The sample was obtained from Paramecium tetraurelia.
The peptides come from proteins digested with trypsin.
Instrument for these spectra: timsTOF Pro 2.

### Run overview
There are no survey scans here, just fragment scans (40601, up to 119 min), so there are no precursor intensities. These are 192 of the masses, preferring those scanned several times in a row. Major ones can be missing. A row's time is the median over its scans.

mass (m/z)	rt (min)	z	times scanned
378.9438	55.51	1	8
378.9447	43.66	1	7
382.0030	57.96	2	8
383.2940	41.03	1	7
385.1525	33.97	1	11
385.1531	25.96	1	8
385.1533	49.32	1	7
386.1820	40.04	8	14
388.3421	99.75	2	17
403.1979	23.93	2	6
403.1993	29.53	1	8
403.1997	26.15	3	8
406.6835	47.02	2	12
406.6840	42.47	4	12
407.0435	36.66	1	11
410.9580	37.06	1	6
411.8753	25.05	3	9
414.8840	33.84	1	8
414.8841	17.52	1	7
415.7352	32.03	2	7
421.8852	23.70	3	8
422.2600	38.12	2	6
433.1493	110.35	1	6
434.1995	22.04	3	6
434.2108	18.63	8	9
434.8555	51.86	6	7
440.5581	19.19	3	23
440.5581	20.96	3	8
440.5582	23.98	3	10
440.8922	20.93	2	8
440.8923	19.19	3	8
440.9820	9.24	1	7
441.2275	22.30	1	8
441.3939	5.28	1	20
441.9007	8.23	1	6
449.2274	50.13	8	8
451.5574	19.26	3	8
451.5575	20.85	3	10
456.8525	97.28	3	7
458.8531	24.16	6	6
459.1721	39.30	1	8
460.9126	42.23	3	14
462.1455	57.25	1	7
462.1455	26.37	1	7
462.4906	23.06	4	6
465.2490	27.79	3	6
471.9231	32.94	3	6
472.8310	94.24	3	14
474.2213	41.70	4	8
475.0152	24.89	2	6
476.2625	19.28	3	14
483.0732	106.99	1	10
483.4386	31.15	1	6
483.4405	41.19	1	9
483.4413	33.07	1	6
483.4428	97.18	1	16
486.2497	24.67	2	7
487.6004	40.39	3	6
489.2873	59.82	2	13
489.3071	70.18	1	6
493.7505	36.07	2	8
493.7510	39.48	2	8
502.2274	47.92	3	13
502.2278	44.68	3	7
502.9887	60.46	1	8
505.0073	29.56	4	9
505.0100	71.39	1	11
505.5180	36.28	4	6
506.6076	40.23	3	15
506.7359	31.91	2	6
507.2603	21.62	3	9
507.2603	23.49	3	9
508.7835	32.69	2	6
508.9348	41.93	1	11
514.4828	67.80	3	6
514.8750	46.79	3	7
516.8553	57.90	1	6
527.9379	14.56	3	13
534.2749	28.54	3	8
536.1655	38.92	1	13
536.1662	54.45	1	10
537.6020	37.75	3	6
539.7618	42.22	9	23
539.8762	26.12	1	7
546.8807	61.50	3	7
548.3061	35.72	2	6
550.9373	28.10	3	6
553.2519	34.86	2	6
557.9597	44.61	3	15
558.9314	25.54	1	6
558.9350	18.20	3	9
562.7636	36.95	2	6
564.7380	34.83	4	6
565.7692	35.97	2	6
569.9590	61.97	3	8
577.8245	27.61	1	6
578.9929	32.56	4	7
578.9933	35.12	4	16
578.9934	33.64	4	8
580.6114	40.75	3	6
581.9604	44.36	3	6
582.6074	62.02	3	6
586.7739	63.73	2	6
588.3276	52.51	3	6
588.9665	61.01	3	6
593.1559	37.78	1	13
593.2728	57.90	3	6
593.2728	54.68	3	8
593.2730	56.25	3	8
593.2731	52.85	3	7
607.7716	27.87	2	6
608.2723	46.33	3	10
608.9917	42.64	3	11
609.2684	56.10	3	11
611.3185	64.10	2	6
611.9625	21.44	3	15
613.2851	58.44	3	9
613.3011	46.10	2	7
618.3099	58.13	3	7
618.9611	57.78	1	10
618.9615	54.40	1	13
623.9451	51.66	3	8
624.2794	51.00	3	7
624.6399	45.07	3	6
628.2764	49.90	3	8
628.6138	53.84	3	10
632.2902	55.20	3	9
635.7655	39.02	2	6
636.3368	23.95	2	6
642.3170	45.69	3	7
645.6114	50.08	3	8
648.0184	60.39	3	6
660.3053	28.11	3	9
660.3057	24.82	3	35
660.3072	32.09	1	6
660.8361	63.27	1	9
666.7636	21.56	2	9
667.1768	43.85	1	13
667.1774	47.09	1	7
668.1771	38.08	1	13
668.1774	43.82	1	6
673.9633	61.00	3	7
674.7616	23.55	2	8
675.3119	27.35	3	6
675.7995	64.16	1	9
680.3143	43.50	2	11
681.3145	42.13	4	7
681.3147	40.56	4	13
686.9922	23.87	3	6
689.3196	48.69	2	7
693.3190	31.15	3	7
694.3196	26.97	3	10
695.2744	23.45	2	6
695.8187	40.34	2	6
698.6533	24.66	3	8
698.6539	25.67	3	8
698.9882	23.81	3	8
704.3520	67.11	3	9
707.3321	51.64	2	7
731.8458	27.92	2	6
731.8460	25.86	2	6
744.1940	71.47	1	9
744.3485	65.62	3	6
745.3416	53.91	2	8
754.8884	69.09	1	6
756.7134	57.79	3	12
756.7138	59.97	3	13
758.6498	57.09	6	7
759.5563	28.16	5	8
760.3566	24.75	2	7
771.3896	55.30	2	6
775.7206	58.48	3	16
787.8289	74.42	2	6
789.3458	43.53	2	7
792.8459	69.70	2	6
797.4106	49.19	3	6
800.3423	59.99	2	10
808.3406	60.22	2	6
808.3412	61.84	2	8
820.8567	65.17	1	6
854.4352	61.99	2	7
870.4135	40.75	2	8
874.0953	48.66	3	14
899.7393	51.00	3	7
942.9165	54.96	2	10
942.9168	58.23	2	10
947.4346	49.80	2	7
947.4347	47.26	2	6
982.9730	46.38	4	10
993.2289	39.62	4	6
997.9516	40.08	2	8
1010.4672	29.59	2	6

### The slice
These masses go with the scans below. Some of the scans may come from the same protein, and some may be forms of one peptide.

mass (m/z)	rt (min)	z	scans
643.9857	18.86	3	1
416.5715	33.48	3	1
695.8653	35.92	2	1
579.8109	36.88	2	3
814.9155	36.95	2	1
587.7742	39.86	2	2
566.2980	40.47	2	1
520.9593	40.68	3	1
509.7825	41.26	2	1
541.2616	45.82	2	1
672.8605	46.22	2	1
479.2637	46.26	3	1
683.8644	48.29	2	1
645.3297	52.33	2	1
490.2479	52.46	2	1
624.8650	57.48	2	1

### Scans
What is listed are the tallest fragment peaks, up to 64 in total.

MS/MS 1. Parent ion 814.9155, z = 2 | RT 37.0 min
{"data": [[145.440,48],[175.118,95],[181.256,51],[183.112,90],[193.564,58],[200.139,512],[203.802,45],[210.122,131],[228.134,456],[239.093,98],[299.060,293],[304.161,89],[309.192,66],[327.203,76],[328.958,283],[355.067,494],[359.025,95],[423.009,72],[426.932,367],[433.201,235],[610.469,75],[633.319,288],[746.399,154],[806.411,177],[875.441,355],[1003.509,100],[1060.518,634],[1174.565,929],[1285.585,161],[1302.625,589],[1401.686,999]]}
Peak identities: 175.118 -> y1 | 304.161 -> y2 | 433.201 -> y3 | 633.319 -> y5 | 746.399 -> y6 | 875.441 -> y7 | 1003.509 -> y8 | 1060.518 -> y9 | 1174.565 -> y10 | 1302.625 -> y11 | 1401.686 -> y12 | 228.134 -> b2 | 327.203 -> b3 | 1285.585 -> y11-NH3 | 210.122 -> b2-H2O | 309.192 -> b3-H2O | 200.139 -> a2 | 806.411 -> prec-NH3^2
Plausible peptides:
  QVVQNGQELSIEER, 99%
Source protein: a variant or close relative of Chromosome undetermined scaffold_26, whole genome shotgun sequence (GSPATT00003902001, A0CS65)

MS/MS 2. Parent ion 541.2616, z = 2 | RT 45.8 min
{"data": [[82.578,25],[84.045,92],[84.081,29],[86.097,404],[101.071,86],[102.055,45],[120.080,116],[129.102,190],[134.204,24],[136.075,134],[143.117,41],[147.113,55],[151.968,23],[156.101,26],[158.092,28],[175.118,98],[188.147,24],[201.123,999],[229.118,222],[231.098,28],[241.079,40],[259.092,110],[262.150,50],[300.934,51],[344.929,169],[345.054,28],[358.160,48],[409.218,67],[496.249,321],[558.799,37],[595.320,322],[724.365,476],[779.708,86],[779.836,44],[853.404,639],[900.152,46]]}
Peak identities: 175.118 -> y1 | 262.150 -> y2 | 409.218 -> y3 | 496.249 -> y4 | 595.320 -> y5 | 724.365 -> y6 | 853.404 -> y7 | 229.118 -> b2 | 358.160 -> b3 | 158.092 -> y1-NH3 | 201.123 -> a2 | 231.098 -> int EE-CO | 259.092 -> int EE | 84.045 -> Imm-E-H2O | 86.097 -> Imm-L/I | 102.055 -> Imm-E | 120.080 -> Imm-F
Plausible peptides:
  DIEEVSFSR, 99%
Source protein: TFIIS central domain-containing protein (GSPATT00008249001, A0CLN3)

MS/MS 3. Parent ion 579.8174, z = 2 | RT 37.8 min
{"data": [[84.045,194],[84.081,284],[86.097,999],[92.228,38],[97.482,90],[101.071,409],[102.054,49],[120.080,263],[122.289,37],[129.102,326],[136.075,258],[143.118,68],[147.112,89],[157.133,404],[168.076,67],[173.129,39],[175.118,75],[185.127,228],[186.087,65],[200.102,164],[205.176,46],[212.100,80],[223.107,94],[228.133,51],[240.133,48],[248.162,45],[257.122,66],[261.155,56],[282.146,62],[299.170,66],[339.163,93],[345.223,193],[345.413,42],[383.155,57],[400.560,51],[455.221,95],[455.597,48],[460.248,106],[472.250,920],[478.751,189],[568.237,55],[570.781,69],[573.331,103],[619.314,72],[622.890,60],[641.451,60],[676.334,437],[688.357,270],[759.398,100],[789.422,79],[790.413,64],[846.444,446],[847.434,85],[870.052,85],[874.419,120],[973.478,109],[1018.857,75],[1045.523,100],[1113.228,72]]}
Peak identities: 147.112 -> y1 | 261.155 -> y2 | 472.250 -> y4 | 619.314 -> y5 | 676.334 -> y6 | 789.422 -> y7 | 846.444 -> y8 | 185.127 -> b2 | 129.102 -> y1-H2O | 455.221 -> y4-NH3 | 157.133 -> a2 | 186.087 -> int QG | 200.102 -> int AQ | 212.100 -> int PN | 228.133 -> int GLG | 257.122 -> int AQG | 299.170 -> int QGL | 84.045 -> Imm-Q-NH3 | 84.081 -> Imm-K-NH3 | 86.097 -> Imm-L/I | 101.071 -> Imm-Q | 120.080 -> Imm-F
Plausible peptides:
  IAQGLGFPNNK, 99%
Source protein: Catalase (GSPATT00017256001, A0DIN2)

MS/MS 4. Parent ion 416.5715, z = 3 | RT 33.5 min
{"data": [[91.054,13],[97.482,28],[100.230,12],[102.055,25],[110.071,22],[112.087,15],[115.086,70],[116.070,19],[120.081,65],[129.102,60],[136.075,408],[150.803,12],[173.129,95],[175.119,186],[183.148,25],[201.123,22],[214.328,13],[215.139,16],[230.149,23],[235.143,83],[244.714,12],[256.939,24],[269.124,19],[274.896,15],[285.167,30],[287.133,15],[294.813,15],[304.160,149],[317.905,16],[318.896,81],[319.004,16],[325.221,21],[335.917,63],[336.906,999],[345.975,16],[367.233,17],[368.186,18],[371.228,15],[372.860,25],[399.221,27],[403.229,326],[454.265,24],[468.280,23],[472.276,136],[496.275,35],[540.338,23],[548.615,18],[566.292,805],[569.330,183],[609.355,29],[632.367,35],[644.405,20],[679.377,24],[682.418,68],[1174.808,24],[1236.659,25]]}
Peak identities: 175.119 -> y1 | 304.160 -> y2 | 403.229 -> y3 | 566.292 -> y4 | 679.377 -> y5 | 230.149 -> b2 | 472.276 -> b4 | 569.330 -> b5 | 285.167 -> b5^2 | 682.418 -> b6 | 287.133 -> y2-NH3 | 325.221 -> b3-H2O | 454.265 -> b4-H2O | 371.228 -> int KLE | 468.280 -> int KLEP | 102.055 -> Imm-E | 112.087 -> Imm-R-NH3 | 136.075 -> Imm-Y
Plausible peptides:
  TKLEPLYVER, 99%
Source protein: TFIIS central domain-containing protein (GSPATT00008249001, A0CLN3)

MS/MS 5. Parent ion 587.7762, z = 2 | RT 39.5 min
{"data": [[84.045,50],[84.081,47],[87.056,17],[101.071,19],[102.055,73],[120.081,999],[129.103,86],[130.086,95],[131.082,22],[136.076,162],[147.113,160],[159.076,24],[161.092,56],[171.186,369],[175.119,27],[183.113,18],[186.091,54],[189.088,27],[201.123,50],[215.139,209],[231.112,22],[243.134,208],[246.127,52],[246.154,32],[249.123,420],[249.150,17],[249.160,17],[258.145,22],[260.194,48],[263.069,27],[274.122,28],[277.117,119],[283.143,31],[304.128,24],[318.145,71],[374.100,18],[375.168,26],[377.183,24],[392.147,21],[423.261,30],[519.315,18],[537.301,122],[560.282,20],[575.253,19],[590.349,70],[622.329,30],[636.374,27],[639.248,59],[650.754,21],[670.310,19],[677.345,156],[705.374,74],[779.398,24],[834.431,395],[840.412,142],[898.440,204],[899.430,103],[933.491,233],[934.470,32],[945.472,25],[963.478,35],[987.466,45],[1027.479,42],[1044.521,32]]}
Peak identities: 147.113 -> y1 | 260.194 -> y2 | 423.261 -> y3 | 537.301 -> y4 | 636.374 -> y5 | 898.440 -> y7 | 1027.479 -> y8 | 277.117 -> b2 | 392.147 -> b3 | 129.103 -> y1-H2O | 130.086 -> y1-NH3 | 834.431 -> y7-CH4SO | 963.478 -> y8-CH4SO | 249.123 -> a2 | 263.069 -> int DM(ox) | 377.183 -> int VNY | 84.045 -> Imm-E-H2O | 84.081 -> Imm-K-NH3 | 87.056 -> Imm-N | 102.055 -> Imm-E | 120.081 -> Imm-F | 136.076 -> Imm-Y
Plausible peptides:
  FEDM(ox)VNYIK, 99%
Source protein: Chromosome undetermined scaffold_26, whole genome shotgun sequence (GSPATT00003902001, A0CS65)

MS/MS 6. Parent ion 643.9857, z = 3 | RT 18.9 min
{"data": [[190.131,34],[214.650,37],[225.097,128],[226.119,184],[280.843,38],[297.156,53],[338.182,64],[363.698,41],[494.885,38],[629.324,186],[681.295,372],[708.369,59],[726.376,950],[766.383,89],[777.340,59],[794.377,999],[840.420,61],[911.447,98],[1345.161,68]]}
Peak identities: 629.324 -> y5 | 726.376 -> y6 | 840.420 -> y7 | 911.447 -> y8 | 681.295 -> b6 | 794.377 -> b7 | 708.369 -> y6-H2O | 225.097 -> b2-H2O | 766.383 -> a7 | 226.119 -> int PQ | 297.156 -> int PQA
Plausible peptides:
  NQTHEAIPQANPPEQQK, 90%
Source protein: TFIIS central domain-containing protein (GSPATT00008249001, A0CLN3)

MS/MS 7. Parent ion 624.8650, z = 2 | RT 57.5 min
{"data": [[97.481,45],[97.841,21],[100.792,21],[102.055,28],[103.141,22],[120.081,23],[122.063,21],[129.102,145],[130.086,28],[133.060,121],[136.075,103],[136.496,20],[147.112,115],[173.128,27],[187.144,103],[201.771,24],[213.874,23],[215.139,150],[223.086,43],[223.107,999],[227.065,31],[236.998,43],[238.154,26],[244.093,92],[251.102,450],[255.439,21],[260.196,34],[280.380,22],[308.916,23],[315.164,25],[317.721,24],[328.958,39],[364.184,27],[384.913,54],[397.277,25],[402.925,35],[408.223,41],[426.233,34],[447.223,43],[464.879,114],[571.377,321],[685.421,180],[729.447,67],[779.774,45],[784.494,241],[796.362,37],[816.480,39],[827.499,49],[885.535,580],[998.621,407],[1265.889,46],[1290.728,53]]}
Peak identities: 147.112 -> y1 | 260.196 -> y2 | 571.377 -> y5 | 685.421 -> y6 | 784.494 -> y7 | 885.535 -> y8 | 998.621 -> y9 | 251.102 -> b2 | 364.184 -> b3 | 129.102 -> y1-H2O | 130.086 -> y1-NH3 | 447.223 -> b4-H2O | 223.107 -> a2 | 187.144 -> int LT-CO | 215.139 -> int LT | 315.164 -> int TVN | 426.233 -> int NPTL | 136.075 -> Imm-Y
Plausible peptides:
  SYLTVNPTLIK, 99%
Source protein: LisH domain-containing protein ARMC9 (GSPATT00035716001, A0C719)

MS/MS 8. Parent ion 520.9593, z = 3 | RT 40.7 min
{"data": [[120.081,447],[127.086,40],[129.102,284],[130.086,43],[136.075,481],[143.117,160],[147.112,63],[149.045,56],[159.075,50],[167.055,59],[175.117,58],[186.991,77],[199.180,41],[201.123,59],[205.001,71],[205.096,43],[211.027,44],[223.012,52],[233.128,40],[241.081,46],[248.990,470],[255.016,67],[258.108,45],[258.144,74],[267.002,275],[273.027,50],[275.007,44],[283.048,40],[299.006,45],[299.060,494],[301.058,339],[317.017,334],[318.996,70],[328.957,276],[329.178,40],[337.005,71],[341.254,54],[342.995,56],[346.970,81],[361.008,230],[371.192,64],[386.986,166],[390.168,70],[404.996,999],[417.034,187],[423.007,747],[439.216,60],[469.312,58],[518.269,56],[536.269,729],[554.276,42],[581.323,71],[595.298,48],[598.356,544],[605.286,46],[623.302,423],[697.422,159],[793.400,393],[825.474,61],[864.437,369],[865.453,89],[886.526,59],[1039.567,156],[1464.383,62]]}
Peak identities: 147.112 -> y1 | 439.216 -> y3 | 536.269 -> y4 | 623.302 -> y5 | 793.400 -> y7 | 864.437 -> y8 | 341.254 -> b3 | 469.312 -> b4 | 598.356 -> b5 | 697.422 -> b6 | 825.474 -> b8 | 129.102 -> y1-H2O | 130.086 -> y1-NH3 | 258.144 -> y2-H2O | 605.286 -> y5-H2O | 581.323 -> b5-NH3 | 329.178 -> int AGLS | 371.192 -> int IQE | 390.168 -> int PYE | 136.075 -> Imm-Y
Plausible peptides:
  KVIQEVAGLSPYEK, 99%
Source protein: 60S ribosomal protein L36 (GSPATT00009445001, A0CQN0)

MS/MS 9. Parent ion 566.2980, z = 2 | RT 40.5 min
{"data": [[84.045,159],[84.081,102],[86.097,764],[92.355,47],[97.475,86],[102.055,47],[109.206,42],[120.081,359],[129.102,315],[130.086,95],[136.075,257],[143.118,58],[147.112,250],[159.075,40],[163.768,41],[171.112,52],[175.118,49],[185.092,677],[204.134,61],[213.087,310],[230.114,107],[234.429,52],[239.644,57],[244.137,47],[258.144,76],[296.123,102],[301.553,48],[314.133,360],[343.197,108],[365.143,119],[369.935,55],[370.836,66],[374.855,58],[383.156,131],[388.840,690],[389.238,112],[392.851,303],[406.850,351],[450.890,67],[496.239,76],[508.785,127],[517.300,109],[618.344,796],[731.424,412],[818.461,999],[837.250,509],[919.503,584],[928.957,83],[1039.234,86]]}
Peak identities: 147.112 -> y1 | 389.238 -> y3 | 517.300 -> y4 | 618.344 -> y5 | 731.424 -> y6 | 818.461 -> y7 | 919.503 -> y8 | 508.785 -> y9^2 | 213.087 -> b2 | 314.133 -> b3 | 129.102 -> y1-H2O | 130.086 -> y1-NH3 | 258.144 -> y2-H2O | 296.123 -> b3-H2O | 383.156 -> b4-H2O | 496.239 -> b5-H2O | 185.092 -> a2 | 230.114 -> int TQ | 343.197 -> int ITQ | 84.045 -> Imm-E-H2O | 84.081 -> Imm-K-NH3 | 86.097 -> Imm-L/I | 102.055 -> Imm-E
Plausible peptides:
  DPTSITQLEK, 99%
Source protein: a variant or close relative of TFIIS central domain-containing protein (GSPATT00008249001, A0CLN3)

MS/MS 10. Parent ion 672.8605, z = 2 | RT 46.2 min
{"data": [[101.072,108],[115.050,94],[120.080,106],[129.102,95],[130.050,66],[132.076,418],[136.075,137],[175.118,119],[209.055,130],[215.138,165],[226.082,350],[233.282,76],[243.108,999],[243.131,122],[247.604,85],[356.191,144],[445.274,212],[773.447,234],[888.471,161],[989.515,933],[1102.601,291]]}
Peak identities: 445.274 -> y4 | 773.447 -> y8 | 888.471 -> y9 | 989.515 -> y10 | 1102.601 -> y11 | 243.108 -> b2 | 356.191 -> b3 | 129.102 -> y1-H2O | 226.082 -> b2-NH3 | 215.138 -> int LT | 101.072 -> Imm-Q
Plausible peptides:
  NQLTDGSLAALNK, 90%
Source protein: Uncharacterized protein (GSPATT00033178001, A0BXQ8)

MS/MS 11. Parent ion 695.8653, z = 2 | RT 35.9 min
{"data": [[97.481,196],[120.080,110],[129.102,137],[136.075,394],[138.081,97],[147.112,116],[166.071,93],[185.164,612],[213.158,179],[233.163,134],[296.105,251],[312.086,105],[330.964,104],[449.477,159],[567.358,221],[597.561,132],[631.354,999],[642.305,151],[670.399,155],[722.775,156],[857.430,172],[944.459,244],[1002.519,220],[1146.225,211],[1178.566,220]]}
Peak identities: 147.112 -> y1 | 857.430 -> y7 | 944.459 -> y8 | 1178.566 -> y10 | 213.158 -> b2 | 631.354 -> b6 | 129.102 -> y1-H2O | 185.164 -> a2 | 136.075 -> Imm-Y
Plausible peptides:
  IVYASPEENQLK, 85%
  something unlisted, 15%
Source protein: PH domain-containing protein (GSPATT00019494001, A0DRX3)

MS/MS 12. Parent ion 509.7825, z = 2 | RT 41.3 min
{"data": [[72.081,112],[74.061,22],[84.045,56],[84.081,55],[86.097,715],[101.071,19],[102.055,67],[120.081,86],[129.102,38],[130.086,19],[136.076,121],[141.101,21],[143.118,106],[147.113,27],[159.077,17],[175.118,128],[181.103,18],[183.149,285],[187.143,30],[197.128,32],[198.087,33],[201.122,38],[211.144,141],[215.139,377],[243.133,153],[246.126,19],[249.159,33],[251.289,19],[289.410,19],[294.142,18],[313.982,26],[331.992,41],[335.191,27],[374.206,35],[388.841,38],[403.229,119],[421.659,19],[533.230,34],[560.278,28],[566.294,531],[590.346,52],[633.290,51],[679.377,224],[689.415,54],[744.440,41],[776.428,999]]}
Against scan 4, the neutral mass is about 229.14 Da lighter. Recurring here: that scan's y1, y3, y4 and y5. Moved by the same mass: scan 4's b4 to 243.133 (b2 here).
Peak identities: 175.118 -> y1 | 403.229 -> y3 | 566.294 -> y4 | 679.377 -> y5 | 776.428 -> y6 | 243.133 -> b2 | 215.139 -> a2 | 183.149 -> int PL-CO | 211.144 -> int PL | 374.206 -> int PLY | 72.081 -> Imm-V | 84.045 -> Imm-E-H2O | 86.097 -> Imm-L/I | 102.055 -> Imm-E | 136.076 -> Imm-Y
Plausible peptides:
  LEPLYVER, 95%
Source protein: TFIIS central domain-containing protein (GSPATT00008249001, A0CLN3)

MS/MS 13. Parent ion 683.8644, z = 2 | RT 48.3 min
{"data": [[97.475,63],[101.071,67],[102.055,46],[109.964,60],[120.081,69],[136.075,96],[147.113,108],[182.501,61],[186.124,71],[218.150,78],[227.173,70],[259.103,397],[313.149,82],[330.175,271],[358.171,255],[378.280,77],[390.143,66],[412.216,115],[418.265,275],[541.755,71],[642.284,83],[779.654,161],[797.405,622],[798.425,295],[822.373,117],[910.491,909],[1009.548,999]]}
Peak identities: 147.113 -> y1 | 218.150 -> y2 | 418.265 -> y4 | 797.405 -> y7 | 910.491 -> y8 | 1009.548 -> y9 | 259.103 -> b3 | 358.171 -> b4 | 330.175 -> a4 | 102.055 -> Imm-E | 136.075 -> Imm-Y
Plausible peptides:
  GSNVVLSEYSIAK, 99%
Source protein: Uncharacterized protein (GSPATT00025290001, A0EB89)

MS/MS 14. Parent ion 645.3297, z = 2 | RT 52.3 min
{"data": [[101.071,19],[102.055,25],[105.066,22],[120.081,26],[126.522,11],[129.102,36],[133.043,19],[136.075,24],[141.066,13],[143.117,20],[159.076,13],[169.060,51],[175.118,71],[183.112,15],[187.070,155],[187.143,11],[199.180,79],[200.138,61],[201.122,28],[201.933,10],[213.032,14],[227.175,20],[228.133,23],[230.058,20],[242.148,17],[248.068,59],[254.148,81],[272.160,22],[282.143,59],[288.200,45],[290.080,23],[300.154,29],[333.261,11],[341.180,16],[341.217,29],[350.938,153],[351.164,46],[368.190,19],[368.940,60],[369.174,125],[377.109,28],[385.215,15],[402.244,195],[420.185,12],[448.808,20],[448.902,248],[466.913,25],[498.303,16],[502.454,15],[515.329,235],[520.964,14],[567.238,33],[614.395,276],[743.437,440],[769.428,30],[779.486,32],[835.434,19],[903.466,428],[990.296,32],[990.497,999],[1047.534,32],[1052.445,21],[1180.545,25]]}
Peak identities: 175.118 -> y1 | 288.200 -> y2 | 402.244 -> y3 | 515.329 -> y4 | 614.395 -> y5 | 743.437 -> y6 | 903.466 -> y7 | 990.497 -> y8 | 187.070 -> b2 | 300.154 -> b3 | 385.215 -> y3-NH3 | 498.303 -> y4-NH3 | 169.060 -> b2-H2O | 282.143 -> b3-H2O | 369.174 -> b4-H2O | 102.055 -> a1 | 159.076 -> a2 | 272.160 -> a3 | 183.112 -> int IS-H2O | 200.138 -> int IN-CO | 201.122 -> int IS | 228.133 -> int IN | 230.058 -> int SC(cam)-H2O | 248.068 -> int SC(cam) | 290.080 -> int C(cam)E | 341.217 -> int INL | 377.109 -> int SC(cam)E | 133.043 -> Imm-C(cam)
Plausible peptides:
  EGISC(cam)EVINLR, 99%
Source protein: Pyruvate dehydrogenase E1 component subunit beta (GSPATT00032874001, A0BWV5)

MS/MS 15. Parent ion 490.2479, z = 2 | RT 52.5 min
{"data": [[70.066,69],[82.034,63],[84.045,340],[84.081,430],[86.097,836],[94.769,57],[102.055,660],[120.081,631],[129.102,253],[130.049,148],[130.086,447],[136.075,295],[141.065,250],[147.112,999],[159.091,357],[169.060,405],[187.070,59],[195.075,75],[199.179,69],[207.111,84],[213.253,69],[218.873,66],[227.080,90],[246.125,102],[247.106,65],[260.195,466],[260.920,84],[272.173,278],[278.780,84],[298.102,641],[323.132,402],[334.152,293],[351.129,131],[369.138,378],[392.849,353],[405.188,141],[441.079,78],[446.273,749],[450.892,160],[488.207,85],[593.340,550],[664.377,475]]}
Peak identities: 147.112 -> y1 | 260.195 -> y2 | 446.273 -> y3 | 593.340 -> y4 | 664.377 -> y5 | 187.070 -> b2 | 129.102 -> y1-H2O | 130.086 -> y1-NH3 | 169.060 -> b2-H2O | 298.102 -> b3-H2O | 369.138 -> b4-H2O | 102.055 -> a1 | 334.152 -> int FW | 405.188 -> int AFW | 84.045 -> Imm-E-H2O | 84.081 -> Imm-K-NH3 | 86.097 -> Imm-L/I | 120.081 -> Imm-F | 159.091 -> Imm-W
Plausible peptides:
  EGEAFWIK, 99%
Source protein: Catalase (GSPATT00017256001, A0DIN2)

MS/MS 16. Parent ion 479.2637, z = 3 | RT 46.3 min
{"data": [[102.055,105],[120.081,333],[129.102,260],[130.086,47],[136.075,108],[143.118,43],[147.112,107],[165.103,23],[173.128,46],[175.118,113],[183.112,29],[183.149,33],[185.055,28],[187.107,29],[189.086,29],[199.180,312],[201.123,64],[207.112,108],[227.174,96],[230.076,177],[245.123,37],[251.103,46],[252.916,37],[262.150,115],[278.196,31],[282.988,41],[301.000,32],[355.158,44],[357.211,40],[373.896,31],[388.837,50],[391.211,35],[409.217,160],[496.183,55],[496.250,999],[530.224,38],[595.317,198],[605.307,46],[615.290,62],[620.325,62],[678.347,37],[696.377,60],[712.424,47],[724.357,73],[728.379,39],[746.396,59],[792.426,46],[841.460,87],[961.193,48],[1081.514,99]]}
Compared with scan 2, the neutral mass is about 354.26 Da heavier. The peaks in common include that scan's y1, y2, y3, y4, y5 and y6. Shifted by that mass: that scan's b3 to 712.424 (b6 here).
Peak identities: 175.118 -> y1 | 262.150 -> y2 | 409.217 -> y3 | 496.250 -> y4 | 595.317 -> y5 | 724.357 -> y6 | 1081.514 -> y9 | 605.307 -> y10^2 | 227.174 -> b2 | 712.424 -> b6 | 841.460 -> b7 | 245.123 -> y2-NH3 | 391.211 -> y3-H2O | 199.180 -> a2 | 187.107 -> int VS | 357.211 -> int IKD | 102.055 -> Imm-E | 120.081 -> Imm-F
Plausible peptides:
  IIKDIEEVSFSR, 99%
Source protein: TFIIS central domain-containing protein (GSPATT00008249001, A0CLN3)

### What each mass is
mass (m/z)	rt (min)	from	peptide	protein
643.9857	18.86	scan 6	NQTHEAIPQANPPEQQK	TFIIS central domain-containing protein (A0CLN3)
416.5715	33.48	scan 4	TKLEPLYVER	TFIIS central domain-containing protein (A0CLN3)
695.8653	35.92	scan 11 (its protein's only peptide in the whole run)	IVYASPEENQLK	PH domain-containing protein (A0DRX3) (rests on one peptide)
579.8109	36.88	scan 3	IAQGLGFPNNK	Catalase (A0DIN2)
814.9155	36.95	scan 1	QVVQNGQELSIEER	a variant or close relative of Chromosome undetermined scaffold_26, whole genome shotgun sequence (A0CS65)
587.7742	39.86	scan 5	FEDM(ox)VNYIK	Chromosome undetermined scaffold_26, whole genome shotgun sequence (A0CS65)
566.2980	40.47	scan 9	DPTSITQLEK	a variant or close relative of TFIIS central domain-containing protein (A0CLN3)
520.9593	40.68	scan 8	KVIQEVAGLSPYEK	60S ribosomal protein L36 (A0CQN0)
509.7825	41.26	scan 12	LEPLYVER	TFIIS central domain-containing protein (A0CLN3)
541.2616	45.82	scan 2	DIEEVSFSR	TFIIS central domain-containing protein (A0CLN3)
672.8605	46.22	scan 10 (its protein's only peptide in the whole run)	NQLTDGSLAALNK	Uncharacterized protein (A0BXQ8) (rests on one peptide)
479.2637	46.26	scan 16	IIKDIEEVSFSR	TFIIS central domain-containing protein (A0CLN3)
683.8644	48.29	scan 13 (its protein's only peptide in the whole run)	GSNVVLSEYSIAK	Uncharacterized protein (A0EB89) (rests on one peptide)
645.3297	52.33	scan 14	EGISC(cam)EVINLR	Pyruvate dehydrogenase E1 component subunit beta (A0BWV5)
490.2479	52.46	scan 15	EGEAFWIK	Catalase (A0DIN2)
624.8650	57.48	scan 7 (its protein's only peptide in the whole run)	SYLTVNPTLIK	LisH domain-containing protein ARMC9 (A0C719) (rests on one peptide)

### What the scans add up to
- Scans 1 and 5: 2 peptides of Chromosome undetermined scaffold_26, whole genome shotgun sequence (GSPATT00003902001, A0CS65) or of its close relatives.
- Scans 2, 4, 6, 9, 12 and 16: 6 peptides of TFIIS central domain-containing protein (GSPATT00008249001, A0CLN3) or of its close relatives.
- Scans 3 and 15: 2 peptides of Catalase (GSPATT00017256001, A0DIN2). These scans cover residues 208-215 and 475-485 of its 488 residues.